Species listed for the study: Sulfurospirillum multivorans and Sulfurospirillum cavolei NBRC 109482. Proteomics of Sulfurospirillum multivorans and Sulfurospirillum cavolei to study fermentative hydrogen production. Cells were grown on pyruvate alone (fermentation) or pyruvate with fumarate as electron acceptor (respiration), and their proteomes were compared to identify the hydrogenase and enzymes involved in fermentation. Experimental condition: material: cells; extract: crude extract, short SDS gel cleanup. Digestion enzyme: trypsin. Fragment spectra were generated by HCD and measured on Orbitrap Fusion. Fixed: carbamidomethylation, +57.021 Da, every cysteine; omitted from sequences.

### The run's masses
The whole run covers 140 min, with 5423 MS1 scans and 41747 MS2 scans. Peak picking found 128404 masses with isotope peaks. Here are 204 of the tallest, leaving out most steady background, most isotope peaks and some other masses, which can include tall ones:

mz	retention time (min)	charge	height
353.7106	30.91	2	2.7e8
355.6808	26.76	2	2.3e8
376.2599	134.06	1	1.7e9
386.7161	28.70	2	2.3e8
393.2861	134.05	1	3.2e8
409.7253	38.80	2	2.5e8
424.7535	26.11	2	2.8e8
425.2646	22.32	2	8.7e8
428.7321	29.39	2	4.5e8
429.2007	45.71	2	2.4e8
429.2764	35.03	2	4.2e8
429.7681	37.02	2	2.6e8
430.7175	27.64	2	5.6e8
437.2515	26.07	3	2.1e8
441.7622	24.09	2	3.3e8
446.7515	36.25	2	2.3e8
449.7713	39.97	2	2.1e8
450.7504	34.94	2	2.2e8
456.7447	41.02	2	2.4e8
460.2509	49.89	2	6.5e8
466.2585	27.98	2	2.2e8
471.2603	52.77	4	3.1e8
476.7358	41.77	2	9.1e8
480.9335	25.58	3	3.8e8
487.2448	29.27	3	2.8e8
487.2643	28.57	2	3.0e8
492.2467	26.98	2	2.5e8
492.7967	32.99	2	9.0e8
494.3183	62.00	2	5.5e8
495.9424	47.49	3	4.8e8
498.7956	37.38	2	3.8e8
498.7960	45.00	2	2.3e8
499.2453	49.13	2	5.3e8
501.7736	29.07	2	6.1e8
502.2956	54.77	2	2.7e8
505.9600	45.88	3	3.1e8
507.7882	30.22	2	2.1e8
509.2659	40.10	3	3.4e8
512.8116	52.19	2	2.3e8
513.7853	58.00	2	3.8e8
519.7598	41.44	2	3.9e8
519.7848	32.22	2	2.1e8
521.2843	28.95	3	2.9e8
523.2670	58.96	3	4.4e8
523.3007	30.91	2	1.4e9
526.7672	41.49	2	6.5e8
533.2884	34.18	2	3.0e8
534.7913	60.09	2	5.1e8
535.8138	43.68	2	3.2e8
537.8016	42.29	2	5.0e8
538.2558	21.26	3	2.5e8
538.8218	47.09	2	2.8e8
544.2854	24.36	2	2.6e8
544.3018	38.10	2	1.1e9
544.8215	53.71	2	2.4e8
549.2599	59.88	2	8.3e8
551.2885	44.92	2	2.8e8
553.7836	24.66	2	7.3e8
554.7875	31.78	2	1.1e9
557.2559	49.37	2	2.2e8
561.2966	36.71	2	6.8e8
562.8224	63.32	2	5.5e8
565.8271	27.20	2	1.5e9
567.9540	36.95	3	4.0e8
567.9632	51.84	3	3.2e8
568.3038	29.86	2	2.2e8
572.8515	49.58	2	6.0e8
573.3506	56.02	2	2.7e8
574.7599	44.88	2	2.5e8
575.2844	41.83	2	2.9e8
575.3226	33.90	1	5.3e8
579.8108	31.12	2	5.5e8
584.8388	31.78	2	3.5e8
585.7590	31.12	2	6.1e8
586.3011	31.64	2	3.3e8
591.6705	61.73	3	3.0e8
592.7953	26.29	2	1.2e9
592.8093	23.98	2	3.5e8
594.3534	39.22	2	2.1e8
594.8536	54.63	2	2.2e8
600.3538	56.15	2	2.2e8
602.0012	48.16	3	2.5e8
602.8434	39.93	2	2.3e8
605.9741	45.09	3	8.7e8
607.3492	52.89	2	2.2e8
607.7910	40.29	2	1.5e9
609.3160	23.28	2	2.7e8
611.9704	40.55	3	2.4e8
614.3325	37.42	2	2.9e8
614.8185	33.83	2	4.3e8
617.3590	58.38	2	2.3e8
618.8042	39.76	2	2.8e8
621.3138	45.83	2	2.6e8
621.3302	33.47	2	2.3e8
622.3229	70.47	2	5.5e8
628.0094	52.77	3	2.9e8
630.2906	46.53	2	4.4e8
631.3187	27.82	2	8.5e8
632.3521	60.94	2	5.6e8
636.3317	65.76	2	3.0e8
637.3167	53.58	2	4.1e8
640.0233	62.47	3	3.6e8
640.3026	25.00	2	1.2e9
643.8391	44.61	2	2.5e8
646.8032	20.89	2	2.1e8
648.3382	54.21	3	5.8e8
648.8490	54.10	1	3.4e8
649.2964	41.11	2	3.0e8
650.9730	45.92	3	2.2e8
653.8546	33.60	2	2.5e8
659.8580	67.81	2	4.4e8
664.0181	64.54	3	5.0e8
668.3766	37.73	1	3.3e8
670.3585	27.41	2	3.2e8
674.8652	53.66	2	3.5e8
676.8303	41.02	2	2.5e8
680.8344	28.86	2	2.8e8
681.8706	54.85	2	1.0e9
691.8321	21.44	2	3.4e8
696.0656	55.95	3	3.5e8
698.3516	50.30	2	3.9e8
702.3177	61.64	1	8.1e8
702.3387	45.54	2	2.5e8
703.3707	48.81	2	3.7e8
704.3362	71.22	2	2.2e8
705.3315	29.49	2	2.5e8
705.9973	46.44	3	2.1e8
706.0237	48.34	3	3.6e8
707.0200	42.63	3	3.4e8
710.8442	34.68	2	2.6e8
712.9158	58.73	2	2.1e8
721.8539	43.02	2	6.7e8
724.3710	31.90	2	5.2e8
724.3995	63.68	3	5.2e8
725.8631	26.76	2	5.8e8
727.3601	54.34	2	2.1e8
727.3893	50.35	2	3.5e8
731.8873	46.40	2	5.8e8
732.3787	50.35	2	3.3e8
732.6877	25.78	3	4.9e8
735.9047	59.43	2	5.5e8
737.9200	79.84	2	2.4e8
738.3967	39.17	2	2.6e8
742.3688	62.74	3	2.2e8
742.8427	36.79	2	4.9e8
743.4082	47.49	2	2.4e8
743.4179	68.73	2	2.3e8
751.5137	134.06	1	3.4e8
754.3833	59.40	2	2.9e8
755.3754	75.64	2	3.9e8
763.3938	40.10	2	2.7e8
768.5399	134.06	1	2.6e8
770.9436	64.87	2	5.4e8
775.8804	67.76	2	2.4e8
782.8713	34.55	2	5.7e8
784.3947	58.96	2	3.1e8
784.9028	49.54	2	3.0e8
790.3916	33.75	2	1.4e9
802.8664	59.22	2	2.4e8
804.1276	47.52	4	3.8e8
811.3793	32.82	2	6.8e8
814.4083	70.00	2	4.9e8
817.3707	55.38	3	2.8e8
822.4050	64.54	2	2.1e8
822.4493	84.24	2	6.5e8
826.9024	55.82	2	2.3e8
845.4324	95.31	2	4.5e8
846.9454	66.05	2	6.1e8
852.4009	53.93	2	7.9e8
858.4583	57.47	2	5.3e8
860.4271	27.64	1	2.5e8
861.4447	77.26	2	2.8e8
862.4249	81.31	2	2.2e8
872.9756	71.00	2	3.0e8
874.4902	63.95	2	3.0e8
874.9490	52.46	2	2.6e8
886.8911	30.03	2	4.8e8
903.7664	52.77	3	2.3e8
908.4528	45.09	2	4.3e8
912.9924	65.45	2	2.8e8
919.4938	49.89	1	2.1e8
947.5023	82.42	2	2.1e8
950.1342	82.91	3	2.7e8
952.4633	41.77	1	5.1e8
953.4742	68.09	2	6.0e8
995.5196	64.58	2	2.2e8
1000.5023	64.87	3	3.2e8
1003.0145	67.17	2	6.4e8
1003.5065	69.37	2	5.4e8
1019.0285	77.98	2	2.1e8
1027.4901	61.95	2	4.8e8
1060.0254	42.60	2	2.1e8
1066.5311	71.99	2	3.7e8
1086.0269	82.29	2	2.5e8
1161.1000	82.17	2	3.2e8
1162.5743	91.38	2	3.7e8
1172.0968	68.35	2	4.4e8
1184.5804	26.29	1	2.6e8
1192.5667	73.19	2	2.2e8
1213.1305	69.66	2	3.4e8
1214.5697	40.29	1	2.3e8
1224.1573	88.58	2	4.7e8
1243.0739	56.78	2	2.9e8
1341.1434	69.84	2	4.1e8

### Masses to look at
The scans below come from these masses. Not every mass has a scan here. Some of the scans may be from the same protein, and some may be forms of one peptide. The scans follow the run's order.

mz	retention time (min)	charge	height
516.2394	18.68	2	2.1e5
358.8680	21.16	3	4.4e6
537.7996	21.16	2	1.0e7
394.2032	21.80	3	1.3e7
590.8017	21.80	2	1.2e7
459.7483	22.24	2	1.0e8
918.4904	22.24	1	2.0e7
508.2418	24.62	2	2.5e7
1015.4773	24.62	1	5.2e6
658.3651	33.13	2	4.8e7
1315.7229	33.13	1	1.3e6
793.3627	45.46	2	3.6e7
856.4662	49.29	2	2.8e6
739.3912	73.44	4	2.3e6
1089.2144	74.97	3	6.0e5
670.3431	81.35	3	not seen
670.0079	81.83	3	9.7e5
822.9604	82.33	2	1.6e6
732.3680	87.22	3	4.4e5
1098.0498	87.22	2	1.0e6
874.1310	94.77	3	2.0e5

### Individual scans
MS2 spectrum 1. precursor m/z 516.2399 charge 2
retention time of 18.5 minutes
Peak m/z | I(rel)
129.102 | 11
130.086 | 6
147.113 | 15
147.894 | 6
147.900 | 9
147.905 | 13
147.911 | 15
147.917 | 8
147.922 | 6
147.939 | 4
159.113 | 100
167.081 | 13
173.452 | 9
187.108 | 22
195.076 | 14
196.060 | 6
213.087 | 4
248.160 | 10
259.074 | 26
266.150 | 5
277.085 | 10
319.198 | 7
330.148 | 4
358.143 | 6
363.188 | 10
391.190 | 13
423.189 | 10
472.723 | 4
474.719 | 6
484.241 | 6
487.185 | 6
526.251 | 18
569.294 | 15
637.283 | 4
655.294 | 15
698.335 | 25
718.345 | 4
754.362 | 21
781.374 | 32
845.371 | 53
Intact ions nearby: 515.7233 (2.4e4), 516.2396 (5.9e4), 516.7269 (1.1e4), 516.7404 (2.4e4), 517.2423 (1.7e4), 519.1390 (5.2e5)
Top candidate: SVM(ox)ESYATK (prob. 99%)
Assignments: 147.113 = y1, 248.160 = y2, 319.198 = y3, 569.294 = y5, 698.335 = y6, 845.371 = y7, 423.189 = y7^2, 472.723 = y8^2, 187.108 = b2, 129.102 = y1-H2O, 130.086 = y1-NH3, 781.374 = y7-CH4SO, 391.190 = y7-CH4SO^2, 159.113 = a2, 484.241 = precursor-CH4SO^2, 259.074 = internal M(ox)E-H2O, 277.085 = internal M(ox)E

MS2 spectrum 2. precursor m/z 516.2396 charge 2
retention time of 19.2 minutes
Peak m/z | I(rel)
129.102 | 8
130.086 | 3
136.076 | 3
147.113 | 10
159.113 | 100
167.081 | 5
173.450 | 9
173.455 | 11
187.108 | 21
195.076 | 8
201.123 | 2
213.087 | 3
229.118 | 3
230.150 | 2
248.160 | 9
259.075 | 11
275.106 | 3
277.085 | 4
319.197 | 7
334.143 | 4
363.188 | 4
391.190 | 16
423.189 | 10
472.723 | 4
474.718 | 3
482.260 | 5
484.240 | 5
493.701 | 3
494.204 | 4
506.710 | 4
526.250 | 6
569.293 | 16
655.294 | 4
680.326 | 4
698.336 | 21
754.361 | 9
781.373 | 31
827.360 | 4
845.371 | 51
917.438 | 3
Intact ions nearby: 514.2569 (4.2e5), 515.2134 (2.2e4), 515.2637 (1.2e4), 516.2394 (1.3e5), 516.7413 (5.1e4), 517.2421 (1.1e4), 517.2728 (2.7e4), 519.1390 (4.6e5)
Same precursor as scan 1. Shared peaks include that scan's y1, y2, y3, y5, y6, y7, y7^2 and y8^2.
Top candidate: SVM(ox)ESYATK (prob. 99%)
Assignments: 147.113 = y1, 248.160 = y2, 319.197 = y3, 482.260 = y4, 569.293 = y5, 698.336 = y6, 845.371 = y7, 423.189 = y7^2, 472.723 = y8^2, 187.108 = b2, 334.143 = b3, 129.102 = y1-H2O, 130.086 = y1-NH3, 230.150 = y2-H2O, 680.326 = y6-H2O, 781.373 = y7-CH4SO, 827.360 = y7-H2O, 391.190 = y7-CH4SO^2, 159.113 = a2, 484.240 = precursor-CH4SO^2, 259.075 = internal M(ox)E-H2O, 277.085 = internal M(ox)E, 136.076 = imm. Y

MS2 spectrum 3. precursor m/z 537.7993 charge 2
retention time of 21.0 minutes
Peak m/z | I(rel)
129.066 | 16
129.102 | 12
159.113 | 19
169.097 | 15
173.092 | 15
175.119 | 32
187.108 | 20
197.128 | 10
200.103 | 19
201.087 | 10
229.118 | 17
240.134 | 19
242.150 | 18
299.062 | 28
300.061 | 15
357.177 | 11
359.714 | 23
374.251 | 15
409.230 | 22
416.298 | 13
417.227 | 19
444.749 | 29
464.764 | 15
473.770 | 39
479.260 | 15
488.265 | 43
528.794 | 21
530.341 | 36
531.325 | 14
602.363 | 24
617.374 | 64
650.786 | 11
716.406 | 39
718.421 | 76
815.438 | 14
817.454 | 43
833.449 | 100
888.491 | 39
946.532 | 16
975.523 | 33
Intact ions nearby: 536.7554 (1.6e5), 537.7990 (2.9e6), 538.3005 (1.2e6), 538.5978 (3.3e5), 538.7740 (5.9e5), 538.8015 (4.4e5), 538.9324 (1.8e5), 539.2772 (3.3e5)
Top candidate: GALDTSGVAKR (prob. 99%)
Assignments: 175.119 = y1, 374.251 = y3, 530.341 = y5, 617.374 = y6, 718.421 = y7, 359.714 = y7^2, 833.449 = y8, 417.227 = y8^2, 946.532 = y9, 473.770 = y9^2, 129.066 = b2, 242.150 = b3, 357.177 = b4, 815.438 = y8-H2O, 464.764 = y9-H2O^2, 528.794 = precursor-H2O^2, 229.118 = internal LD

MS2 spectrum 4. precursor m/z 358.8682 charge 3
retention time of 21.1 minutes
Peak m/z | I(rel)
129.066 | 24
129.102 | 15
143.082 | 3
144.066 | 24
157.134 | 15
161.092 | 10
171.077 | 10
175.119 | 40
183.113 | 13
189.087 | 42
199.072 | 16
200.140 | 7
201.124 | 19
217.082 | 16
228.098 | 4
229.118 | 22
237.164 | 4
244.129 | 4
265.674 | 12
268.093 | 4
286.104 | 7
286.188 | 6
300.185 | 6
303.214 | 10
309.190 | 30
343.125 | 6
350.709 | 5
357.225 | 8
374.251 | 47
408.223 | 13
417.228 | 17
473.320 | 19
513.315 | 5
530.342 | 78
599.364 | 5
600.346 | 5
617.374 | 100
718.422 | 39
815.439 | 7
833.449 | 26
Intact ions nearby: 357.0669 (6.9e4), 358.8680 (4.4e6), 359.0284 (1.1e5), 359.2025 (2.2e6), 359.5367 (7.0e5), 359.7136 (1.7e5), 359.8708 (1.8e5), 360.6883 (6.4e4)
Same neutral mass as scan 3, in a different charge state and at about the same time. The peaks in common include scan 3's b2, y1, y3, y5, y6, y7, y8 and y8^2.
Top candidate: GALDTSGVAKR (prob. 99%)
Assignments: 175.119 = y1, 303.214 = y2, 374.251 = y3, 473.320 = y4, 237.164 = y4^2, 530.342 = y5, 265.674 = y5^2, 617.374 = y6, 309.190 = y6^2, 718.422 = y7, 833.449 = y8, 417.228 = y8^2, 129.066 = b2, 286.188 = y2-NH3, 357.225 = y3-NH3, 513.315 = y5-NH3, 599.364 = y6-H2O, 600.346 = y6-NH3, 300.185 = y6-H2O^2, 350.709 = y7-H2O^2, 815.439 = y8-H2O, 408.223 = y8-H2O^2, 161.092 = internal TS-CO, 171.077 = internal TS-H2O, 189.087 = internal TS, 199.072 = internal DT-H2O, 200.140 = internal AK, 201.124 = internal LD-CO, 217.082 = internal DT, 229.118 = internal LD, 244.129 = internal SGV

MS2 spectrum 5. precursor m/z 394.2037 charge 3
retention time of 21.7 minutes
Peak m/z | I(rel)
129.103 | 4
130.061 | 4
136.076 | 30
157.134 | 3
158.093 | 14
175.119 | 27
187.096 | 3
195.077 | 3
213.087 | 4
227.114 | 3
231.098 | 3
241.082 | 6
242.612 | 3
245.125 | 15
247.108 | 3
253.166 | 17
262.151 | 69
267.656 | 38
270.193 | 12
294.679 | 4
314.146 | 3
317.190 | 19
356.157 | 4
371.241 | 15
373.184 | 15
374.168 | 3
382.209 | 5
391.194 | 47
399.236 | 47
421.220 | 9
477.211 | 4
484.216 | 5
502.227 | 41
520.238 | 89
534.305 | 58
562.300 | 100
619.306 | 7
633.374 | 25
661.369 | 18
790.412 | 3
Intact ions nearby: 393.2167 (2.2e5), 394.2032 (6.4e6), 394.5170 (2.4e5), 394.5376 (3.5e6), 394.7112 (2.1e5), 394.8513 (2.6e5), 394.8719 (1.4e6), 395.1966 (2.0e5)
Top candidate: LREYVEESR (prob. 99%)
Assignments: 175.119 = y1, 262.151 = y2, 391.194 = y3, 520.238 = y4, 619.306 = y5, 270.193 = b2, 399.236 = b3, 562.300 = b4, 661.369 = b5, 790.412 = b6, 158.093 = y1-NH3, 245.125 = y2-NH3, 373.184 = y3-H2O, 374.168 = y3-NH3, 187.096 = y3-H2O^2, 502.227 = y4-H2O, 253.166 = b2-NH3, 382.209 = b3-NH3, 371.241 = a3, 534.305 = a4, 633.374 = a5, 136.076 = imm. Y

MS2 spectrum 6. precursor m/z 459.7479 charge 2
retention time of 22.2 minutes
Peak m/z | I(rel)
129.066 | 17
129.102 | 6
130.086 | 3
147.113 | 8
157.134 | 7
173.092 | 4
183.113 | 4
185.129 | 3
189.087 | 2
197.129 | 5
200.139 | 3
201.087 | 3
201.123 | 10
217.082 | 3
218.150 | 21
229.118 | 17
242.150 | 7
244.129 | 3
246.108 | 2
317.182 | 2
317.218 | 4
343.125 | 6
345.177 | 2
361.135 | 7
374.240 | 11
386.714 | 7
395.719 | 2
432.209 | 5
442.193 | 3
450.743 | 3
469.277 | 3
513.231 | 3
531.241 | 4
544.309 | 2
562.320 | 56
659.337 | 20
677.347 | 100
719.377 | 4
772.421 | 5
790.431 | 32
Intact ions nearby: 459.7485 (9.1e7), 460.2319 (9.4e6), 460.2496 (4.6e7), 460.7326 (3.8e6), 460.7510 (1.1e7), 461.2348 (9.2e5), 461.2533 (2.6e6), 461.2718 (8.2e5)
Relative to scan 4, the neutral mass is about 156.10 Da lighter. Shared peaks include scan 4's b2. Shifted by that mass: that scan's y2 to 147.113 (y1 here), y3 to 218.150 (y2 here), y4 to 317.218 (y3 here), y5 to 374.240 (y4 here), y7 to 562.320 (y6 here).
Top candidate: GALDTSGVAK (prob. 99%)
Assignments: 147.113 = y1, 218.150 = y2, 317.218 = y3, 374.240 = y4, 562.320 = y6, 677.347 = y7, 790.431 = y8, 395.719 = y8^2, 129.066 = b2, 242.150 = b3, 129.102 = y1-H2O, 130.086 = y1-NH3, 200.139 = y2-H2O, 201.123 = y2-NH3, 544.309 = y6-H2O, 659.337 = y7-H2O, 772.421 = y8-H2O, 386.714 = y8-H2O^2, 450.743 = precursor-H2O^2, 157.134 = internal AL-CO, 185.129 = internal AL, 189.087 = internal TS, 217.082 = internal DT, 229.118 = internal LD, 244.129 = internal SGV, 246.108 = internal TSG, 345.177 = internal TSGV, 361.135 = internal DTSG

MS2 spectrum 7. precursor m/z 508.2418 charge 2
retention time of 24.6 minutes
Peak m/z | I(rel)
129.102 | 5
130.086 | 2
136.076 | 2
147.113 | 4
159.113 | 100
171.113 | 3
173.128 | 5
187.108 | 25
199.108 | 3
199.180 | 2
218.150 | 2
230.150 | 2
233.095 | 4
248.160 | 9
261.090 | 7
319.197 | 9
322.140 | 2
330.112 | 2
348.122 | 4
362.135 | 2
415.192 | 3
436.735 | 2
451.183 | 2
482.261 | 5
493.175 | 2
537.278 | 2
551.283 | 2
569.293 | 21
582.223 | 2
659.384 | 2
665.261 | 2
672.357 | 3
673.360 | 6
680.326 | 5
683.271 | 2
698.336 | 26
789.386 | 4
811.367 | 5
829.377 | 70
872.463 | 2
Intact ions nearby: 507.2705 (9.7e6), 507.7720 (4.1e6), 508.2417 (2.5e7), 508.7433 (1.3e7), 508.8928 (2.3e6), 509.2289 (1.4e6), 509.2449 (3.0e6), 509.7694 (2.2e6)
Relative to scan 2, the neutral mass is about 16.00 Da lighter. Shared peaks include that scan's b2, y1, y2, y3, y4, y5 and y6. Moved by the same mass, divided by the ion's charge: that scan's y7 to 829.377, y7^2 to 415.192.
Top candidate: SVMESYATK (prob. 99%)
Assignments: 147.113 = y1, 248.160 = y2, 319.197 = y3, 482.261 = y4, 569.293 = y5, 698.336 = y6, 829.377 = y7, 415.192 = y7^2, 187.108 = b2, 129.102 = y1-H2O, 130.086 = y1-NH3, 230.150 = y2-H2O, 551.283 = y5-H2O, 680.326 = y6-H2O, 811.367 = y7-H2O, 159.113 = a2, 233.095 = internal ME-CO, 261.090 = internal ME, 322.140 = internal SYA, 330.112 = internal MES-H2O, 348.122 = internal MES, 451.183 = internal ESYA, 136.076 = imm. Y

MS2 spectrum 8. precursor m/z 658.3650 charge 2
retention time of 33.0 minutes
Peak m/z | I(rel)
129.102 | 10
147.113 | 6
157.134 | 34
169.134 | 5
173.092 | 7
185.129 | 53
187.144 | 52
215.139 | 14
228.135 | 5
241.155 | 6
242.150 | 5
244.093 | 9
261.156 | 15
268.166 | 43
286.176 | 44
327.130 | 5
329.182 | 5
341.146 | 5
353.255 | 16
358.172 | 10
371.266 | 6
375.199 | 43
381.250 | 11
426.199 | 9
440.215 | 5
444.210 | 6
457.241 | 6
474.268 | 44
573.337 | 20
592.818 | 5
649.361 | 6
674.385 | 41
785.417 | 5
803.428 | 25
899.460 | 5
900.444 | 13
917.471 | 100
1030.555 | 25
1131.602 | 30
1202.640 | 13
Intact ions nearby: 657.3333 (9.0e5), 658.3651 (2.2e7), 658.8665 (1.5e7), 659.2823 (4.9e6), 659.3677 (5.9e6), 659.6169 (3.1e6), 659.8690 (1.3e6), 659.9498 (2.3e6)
Top candidate: IATINETVVNNK (prob. 99%)
Assignments: 147.113 = y1, 261.156 = y2, 375.199 = y3, 474.268 = y4, 573.337 = y5, 674.385 = y6, 803.428 = y7, 917.471 = y8, 1030.555 = y9, 1131.602 = y10, 1202.640 = y11, 185.129 = b2, 286.176 = b3, 129.102 = y1-H2O, 358.172 = y3-NH3, 457.241 = y4-NH3, 329.182 = y6-NH3^2, 785.417 = y7-H2O, 899.460 = y8-H2O, 900.444 = y8-NH3, 592.818 = y11-H2O^2, 268.166 = b3-H2O, 381.250 = b4-H2O, 157.134 = a2, 649.361 = precursor-H2O^2, 173.092 = internal AT, 187.144 = internal TI-CO, 215.139 = internal TI, 228.135 = internal IN, 244.093 = internal NE, 444.210 = internal NETV

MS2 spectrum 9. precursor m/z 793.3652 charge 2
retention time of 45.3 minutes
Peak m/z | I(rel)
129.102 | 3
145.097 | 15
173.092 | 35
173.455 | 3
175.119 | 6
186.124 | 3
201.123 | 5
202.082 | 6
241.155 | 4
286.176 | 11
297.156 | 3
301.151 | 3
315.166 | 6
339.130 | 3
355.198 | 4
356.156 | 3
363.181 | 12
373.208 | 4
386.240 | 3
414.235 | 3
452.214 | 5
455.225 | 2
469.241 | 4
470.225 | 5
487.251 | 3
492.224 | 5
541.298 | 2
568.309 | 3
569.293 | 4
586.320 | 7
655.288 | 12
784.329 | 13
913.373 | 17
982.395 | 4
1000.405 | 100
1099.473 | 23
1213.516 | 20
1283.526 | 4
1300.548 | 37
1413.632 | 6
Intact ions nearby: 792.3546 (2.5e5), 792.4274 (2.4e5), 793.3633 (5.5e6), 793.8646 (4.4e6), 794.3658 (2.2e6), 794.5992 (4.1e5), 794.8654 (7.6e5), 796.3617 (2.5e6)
Top candidate: TALSNVSEEYEGMR (prob. 99%)
Assignments: 175.119 = y1, 363.181 = y3, 492.224 = y4, 655.288 = y5, 784.329 = y6, 913.373 = y7, 1000.405 = y8, 1099.473 = y9, 1213.516 = y10, 1300.548 = y11, 1413.632 = y12, 173.092 = b2, 286.176 = b3, 373.208 = b4, 487.251 = b5, 586.320 = b6, 982.395 = y8-H2O, 1283.526 = y11-NH3, 355.198 = b4-H2O, 469.241 = b5-H2O, 470.225 = b5-NH3, 568.309 = b6-H2O, 569.293 = b6-NH3, 145.097 = a2, 201.123 = internal LS, 202.082 = internal SN, 297.156 = internal LSN-H2O, 301.151 = internal SNV, 315.166 = internal LSN, 414.235 = internal LSNV

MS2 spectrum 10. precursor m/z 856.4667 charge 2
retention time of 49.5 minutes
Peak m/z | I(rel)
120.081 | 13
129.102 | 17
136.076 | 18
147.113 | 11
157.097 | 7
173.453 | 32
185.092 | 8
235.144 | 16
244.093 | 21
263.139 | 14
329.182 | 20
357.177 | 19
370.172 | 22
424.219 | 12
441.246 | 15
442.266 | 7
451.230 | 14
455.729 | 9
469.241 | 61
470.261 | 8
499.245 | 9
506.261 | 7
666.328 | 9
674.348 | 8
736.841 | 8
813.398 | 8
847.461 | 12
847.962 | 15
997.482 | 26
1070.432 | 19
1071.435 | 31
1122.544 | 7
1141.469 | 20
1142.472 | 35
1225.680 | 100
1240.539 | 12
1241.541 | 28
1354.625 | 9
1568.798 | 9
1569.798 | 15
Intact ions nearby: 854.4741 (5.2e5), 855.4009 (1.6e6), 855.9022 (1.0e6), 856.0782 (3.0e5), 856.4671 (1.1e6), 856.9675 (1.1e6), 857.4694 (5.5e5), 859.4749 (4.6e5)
Top candidate: no reliable match
A peptide near this m/z would explain some peaks: AGDIIVAGENFGCGSSR, 2+, precursor 855.40. Ions: 244.093 = b3, 357.177 = b4, 470.261 = b5, 1070.432 = y10, 1141.469 = y11, 1240.539 = y12

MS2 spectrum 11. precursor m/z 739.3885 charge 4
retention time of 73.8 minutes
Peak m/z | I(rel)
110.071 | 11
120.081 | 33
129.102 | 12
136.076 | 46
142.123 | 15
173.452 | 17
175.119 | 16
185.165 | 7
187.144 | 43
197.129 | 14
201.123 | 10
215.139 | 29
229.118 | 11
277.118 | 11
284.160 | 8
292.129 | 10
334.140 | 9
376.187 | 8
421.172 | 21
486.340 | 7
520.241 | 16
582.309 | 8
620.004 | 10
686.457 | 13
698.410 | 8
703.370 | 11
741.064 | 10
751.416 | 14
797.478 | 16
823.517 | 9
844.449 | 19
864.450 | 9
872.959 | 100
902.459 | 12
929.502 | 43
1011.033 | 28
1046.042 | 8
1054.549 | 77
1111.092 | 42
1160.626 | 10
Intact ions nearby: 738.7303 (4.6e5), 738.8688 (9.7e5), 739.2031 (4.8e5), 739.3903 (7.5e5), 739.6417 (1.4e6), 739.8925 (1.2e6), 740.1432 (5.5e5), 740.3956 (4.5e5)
Top candidate: LTSGFEVISYIGGEGHNLQEHSIVLVR (prob. 99%)
Assignments: 175.119 = y1, 486.340 = y4, 686.457 = y6, 823.517 = y7, 751.416 = y13^2, 844.449 = y15^2, 872.959 = y16^2, 582.309 = y16^3, 929.502 = y17^2, 620.004 = y17^3, 1011.033 = y18^2, 1054.549 = y19^2, 703.370 = y19^3, 1111.092 = y20^2, 741.064 = y20^3, 1160.626 = y21^2, 215.139 = b2, 864.450 = y16-NH3^2, 1046.042 = y19-NH3^2, 197.129 = b2-H2O, 284.160 = b3-H2O, 187.144 = a2, 201.123 = internal IS, 229.118 = internal EV, 277.118 = internal FE, 292.129 = internal SGF, 334.140 = internal GFE, 376.187 = internal FEV, 421.172 = internal SGFE, 110.071 = imm. H, 120.081 = imm. F, 136.076 = imm. Y

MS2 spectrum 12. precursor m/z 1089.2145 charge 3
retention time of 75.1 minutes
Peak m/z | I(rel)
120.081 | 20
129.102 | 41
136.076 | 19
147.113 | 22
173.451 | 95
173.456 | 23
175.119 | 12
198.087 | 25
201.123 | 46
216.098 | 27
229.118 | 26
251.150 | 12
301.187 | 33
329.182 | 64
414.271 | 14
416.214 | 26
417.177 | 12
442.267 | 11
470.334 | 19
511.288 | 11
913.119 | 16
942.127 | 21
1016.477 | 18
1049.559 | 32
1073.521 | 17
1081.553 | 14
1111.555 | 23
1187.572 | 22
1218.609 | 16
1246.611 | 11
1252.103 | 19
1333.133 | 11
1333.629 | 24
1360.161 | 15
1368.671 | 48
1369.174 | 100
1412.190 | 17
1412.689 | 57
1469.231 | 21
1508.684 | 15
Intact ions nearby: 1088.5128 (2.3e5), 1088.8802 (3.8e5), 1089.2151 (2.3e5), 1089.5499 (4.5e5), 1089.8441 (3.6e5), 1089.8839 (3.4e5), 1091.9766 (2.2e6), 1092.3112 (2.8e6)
Top candidate: GSAIISPFGDVTSDDSATVILHSFDTNEIKK selected as M+1 (prob. 90%)
Assignments: 147.113 = y1, 1081.553 = y9, 1218.609 = y10, 1246.611 = y23^2, 1368.671 = y25^2, 1412.190 = y26^2, 216.098 = b3, 329.182 = b4, 442.267 = b5, 129.102 = y1-H2O, 1360.161 = y25-NH3^2, 198.087 = b3-H2O, 511.288 = b6-H2O, 301.187 = a4, 414.271 = a5, 417.177 = internal PFGD, 120.081 = imm. F, 1369.174 = y25^2 13C, 1412.689 = y26^2 13C

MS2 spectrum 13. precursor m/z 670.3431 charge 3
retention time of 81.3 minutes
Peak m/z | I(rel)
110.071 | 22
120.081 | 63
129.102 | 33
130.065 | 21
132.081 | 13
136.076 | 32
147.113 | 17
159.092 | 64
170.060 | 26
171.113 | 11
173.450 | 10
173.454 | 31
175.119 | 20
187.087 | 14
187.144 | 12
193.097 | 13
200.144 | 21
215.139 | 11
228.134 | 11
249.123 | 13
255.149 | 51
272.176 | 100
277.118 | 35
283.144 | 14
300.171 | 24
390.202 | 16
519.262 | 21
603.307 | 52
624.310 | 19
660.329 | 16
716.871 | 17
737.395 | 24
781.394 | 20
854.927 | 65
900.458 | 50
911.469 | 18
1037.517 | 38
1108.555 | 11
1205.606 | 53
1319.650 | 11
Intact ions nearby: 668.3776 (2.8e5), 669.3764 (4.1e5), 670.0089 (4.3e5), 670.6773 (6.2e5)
Top candidate: WLFELNPAHYITQGYR selected as M+1 (prob. 99%)
Assignments: 175.119 = y1, 624.310 = y5, 737.395 = y6, 1037.517 = y8, 519.262 = y8^2, 1205.606 = y10, 603.307 = y10^2, 1319.650 = y11, 660.329 = y11^2, 716.871 = y12^2, 781.394 = y13^2, 854.927 = y14^2, 911.469 = y15^2, 300.171 = b2, 900.458 = b7, 1108.555 = b9, 272.176 = a2, 187.144 = internal IT-CO, 215.139 = internal IT, 228.134 = internal LN, 249.123 = internal FE-CO, 277.118 = internal FE, 390.202 = internal LFE, 110.071 = imm. H, 120.081 = imm. F, 136.076 = imm. Y, 159.092 = imm. W

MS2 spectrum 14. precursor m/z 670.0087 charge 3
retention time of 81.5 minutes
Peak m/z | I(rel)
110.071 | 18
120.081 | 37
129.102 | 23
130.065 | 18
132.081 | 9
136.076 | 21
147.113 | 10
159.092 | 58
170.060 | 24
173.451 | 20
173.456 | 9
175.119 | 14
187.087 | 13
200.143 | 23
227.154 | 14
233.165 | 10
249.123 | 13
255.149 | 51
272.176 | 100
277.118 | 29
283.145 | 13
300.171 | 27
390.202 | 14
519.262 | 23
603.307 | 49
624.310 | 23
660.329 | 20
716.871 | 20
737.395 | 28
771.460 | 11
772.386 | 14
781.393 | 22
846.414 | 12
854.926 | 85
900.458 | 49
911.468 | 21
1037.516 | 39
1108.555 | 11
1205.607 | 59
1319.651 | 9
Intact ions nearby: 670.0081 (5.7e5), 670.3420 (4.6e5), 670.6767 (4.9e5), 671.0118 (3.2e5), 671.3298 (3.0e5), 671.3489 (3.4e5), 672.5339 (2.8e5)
Top candidate: WLFELNPAHYITQGYR (prob. 99%)
Assignments: 175.119 = y1, 624.310 = y5, 737.395 = y6, 1037.516 = y8, 519.262 = y8^2, 1205.607 = y10, 603.307 = y10^2, 1319.651 = y11, 660.329 = y11^2, 716.871 = y12^2, 781.393 = y13^2, 854.926 = y14^2, 911.468 = y15^2, 300.171 = b2, 900.458 = b7, 1108.555 = b9, 772.386 = y13-H2O^2, 846.414 = y14-NH3^2, 272.176 = a2, 249.123 = internal FE-CO, 277.118 = internal FE, 390.202 = internal LFE, 110.071 = imm. H, 120.081 = imm. F, 136.076 = imm. Y, 159.092 = imm. W

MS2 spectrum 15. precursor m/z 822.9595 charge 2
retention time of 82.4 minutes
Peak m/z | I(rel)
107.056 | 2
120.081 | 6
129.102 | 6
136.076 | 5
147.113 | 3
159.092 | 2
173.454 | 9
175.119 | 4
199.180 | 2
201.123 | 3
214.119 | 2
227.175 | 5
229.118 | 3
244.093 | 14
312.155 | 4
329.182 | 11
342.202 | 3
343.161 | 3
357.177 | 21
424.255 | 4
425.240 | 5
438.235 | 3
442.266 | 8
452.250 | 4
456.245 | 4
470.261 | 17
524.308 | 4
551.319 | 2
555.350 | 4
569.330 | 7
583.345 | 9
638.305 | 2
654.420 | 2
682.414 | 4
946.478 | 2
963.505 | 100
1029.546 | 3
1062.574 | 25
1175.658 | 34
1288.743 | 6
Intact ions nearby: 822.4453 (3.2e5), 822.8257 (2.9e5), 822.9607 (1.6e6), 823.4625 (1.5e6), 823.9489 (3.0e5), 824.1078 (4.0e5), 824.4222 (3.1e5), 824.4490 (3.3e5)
Top candidate: GADLILVPAYWGTLR (prob. 90%)
Assignments: 175.119 = y1, 963.505 = y8, 1062.574 = y9, 1175.658 = y10, 1288.743 = y11, 244.093 = b3, 357.177 = b4, 470.261 = b5, 583.345 = b6, 682.414 = b7, 946.478 = y8-NH3, 452.250 = b5-H2O, 329.182 = a4, 442.266 = a5, 555.350 = a6, 654.420 = a7, 199.180 = internal LI-CO, 201.123 = internal DL-CO, 227.175 = internal LI, 229.118 = internal DL, 342.202 = internal DLI, 136.076 = imm. Y, 159.092 = imm. W

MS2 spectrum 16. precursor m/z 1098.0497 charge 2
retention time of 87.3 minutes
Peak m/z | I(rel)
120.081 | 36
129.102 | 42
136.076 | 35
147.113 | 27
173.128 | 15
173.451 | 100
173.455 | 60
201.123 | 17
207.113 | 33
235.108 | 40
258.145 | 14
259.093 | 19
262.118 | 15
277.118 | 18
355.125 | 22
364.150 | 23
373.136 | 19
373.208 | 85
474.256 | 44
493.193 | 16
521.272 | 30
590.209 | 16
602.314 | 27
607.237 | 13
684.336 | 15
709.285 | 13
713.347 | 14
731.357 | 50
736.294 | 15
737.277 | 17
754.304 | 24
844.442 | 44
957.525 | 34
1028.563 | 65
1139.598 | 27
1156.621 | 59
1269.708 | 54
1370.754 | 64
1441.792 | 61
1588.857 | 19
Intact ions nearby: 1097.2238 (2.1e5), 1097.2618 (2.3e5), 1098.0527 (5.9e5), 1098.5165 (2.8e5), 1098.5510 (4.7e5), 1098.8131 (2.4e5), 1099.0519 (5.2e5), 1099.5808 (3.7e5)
Top candidate: SFEENFATLQALLEQTPEK (prob. 99%)
Assignments: 147.113 = y1, 373.208 = y3, 474.256 = y4, 602.314 = y5, 731.357 = y6, 844.442 = y7, 957.525 = y8, 1028.563 = y9, 1156.621 = y10, 1269.708 = y11, 1370.754 = y12, 1441.792 = y13, 1588.857 = y14, 235.108 = b2, 364.150 = b3, 493.193 = b4, 607.237 = b5, 754.304 = b6, 129.102 = y1-H2O, 258.145 = y2-H2O, 713.347 = y6-H2O, 1139.598 = y10-NH3, 590.209 = b5-NH3, 736.294 = b6-H2O, 737.277 = b6-NH3, 207.113 = a2, 259.093 = internal EE, 262.118 = internal NF, 277.118 = internal FE, 355.125 = internal EEN-H2O, 373.136 = internal EEN, 120.081 = imm. F

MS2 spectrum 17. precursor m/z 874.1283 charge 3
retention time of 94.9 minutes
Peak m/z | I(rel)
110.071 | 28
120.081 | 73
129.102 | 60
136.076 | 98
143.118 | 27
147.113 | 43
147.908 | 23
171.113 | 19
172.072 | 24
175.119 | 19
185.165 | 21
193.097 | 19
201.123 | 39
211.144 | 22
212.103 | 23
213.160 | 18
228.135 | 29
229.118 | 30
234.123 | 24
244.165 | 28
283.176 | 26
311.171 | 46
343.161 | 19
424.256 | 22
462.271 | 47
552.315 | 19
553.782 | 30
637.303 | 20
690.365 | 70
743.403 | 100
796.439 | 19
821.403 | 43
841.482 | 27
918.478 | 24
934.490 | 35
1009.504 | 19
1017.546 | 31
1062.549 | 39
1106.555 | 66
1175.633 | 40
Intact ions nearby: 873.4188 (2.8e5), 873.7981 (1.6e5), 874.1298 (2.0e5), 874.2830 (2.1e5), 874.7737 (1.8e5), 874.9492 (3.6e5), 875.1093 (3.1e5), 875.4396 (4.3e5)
Top candidate: unidentified

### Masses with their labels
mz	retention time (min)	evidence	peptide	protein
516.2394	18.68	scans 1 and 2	SVM(ox)ESYATK	TPR repeat containing periplasmic protein (A0AA86DXE3)
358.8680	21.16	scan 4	GALDTSGVAKR	rpsL
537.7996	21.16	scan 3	GALDTSGVAKR	rpsL
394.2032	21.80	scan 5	LREYVEESR	TPR repeat containing periplasmic protein (A0AA86DXE3)
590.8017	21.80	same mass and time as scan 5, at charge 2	LREYVEESR	TPR repeat containing periplasmic protein (A0AA86DXE3)
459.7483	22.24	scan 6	GALDTSGVAK	rpsL
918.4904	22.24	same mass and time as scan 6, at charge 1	GALDTSGVAK	rpsL
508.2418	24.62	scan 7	SVMESYATK	TPR repeat containing periplasmic protein (A0AA86DXE3)
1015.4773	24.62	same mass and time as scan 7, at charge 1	SVMESYATK	TPR repeat containing periplasmic protein (A0AA86DXE3)
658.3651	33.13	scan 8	IATINETVVNNK	TPR repeat containing periplasmic protein (A0AA86DXE3)
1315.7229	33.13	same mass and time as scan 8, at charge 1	IATINETVVNNK	TPR repeat containing periplasmic protein (A0AA86DXE3)
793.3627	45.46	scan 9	TALSNVSEEYEGMR	TPR repeat containing periplasmic protein (A0AA86DXE3)
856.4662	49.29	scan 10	no label	-
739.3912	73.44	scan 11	LTSGFEVISYIGGEGHNLQEHSIVLVR	rpsL
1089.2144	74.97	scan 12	GSAIISPFGDVTSDDSATVILHSFDTNEIKK selected as M+1	Hydrolase (A0AA86DYG1)
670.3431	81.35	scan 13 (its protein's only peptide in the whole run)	WLFELNPAHYITQGYR selected as M+1	tagG (rests on one peptide)
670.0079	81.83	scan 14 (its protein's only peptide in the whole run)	WLFELNPAHYITQGYR	tagG (rests on one peptide)
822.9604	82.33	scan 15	GADLILVPAYWGTLR	Hydrolase (A0AA86DYG1)
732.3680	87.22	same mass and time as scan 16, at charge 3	SFEENFATLQALLEQTPEK	Hydrolase (A0AA86DYG1)
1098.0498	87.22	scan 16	SFEENFATLQALLEQTPEK	Hydrolase (A0AA86DYG1)
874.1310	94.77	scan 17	no label	-

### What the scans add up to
- Scans 1, 2, 5, 7, 8 and 9: 4 peptides of TPR repeat containing periplasmic protein (SMUL_0694, A0AA86DXE3). These scans cover residues 9-43 and 61-69 of its 257 residues.
- Scans 3, 4, 6 and 11: 3 peptides of Small ribosomal subunit protein uS12 (rpsL, A0AA86DX93). These scans cover residues 57-83 and 100-110 of its 125 residues.
- Scans 12, 15 and 16: 3 peptides of Hydrolase (SMUL_0102, A0AA86DYG1). These scans cover residues 18-36, 157-171 and 203-233 of its 251 residues.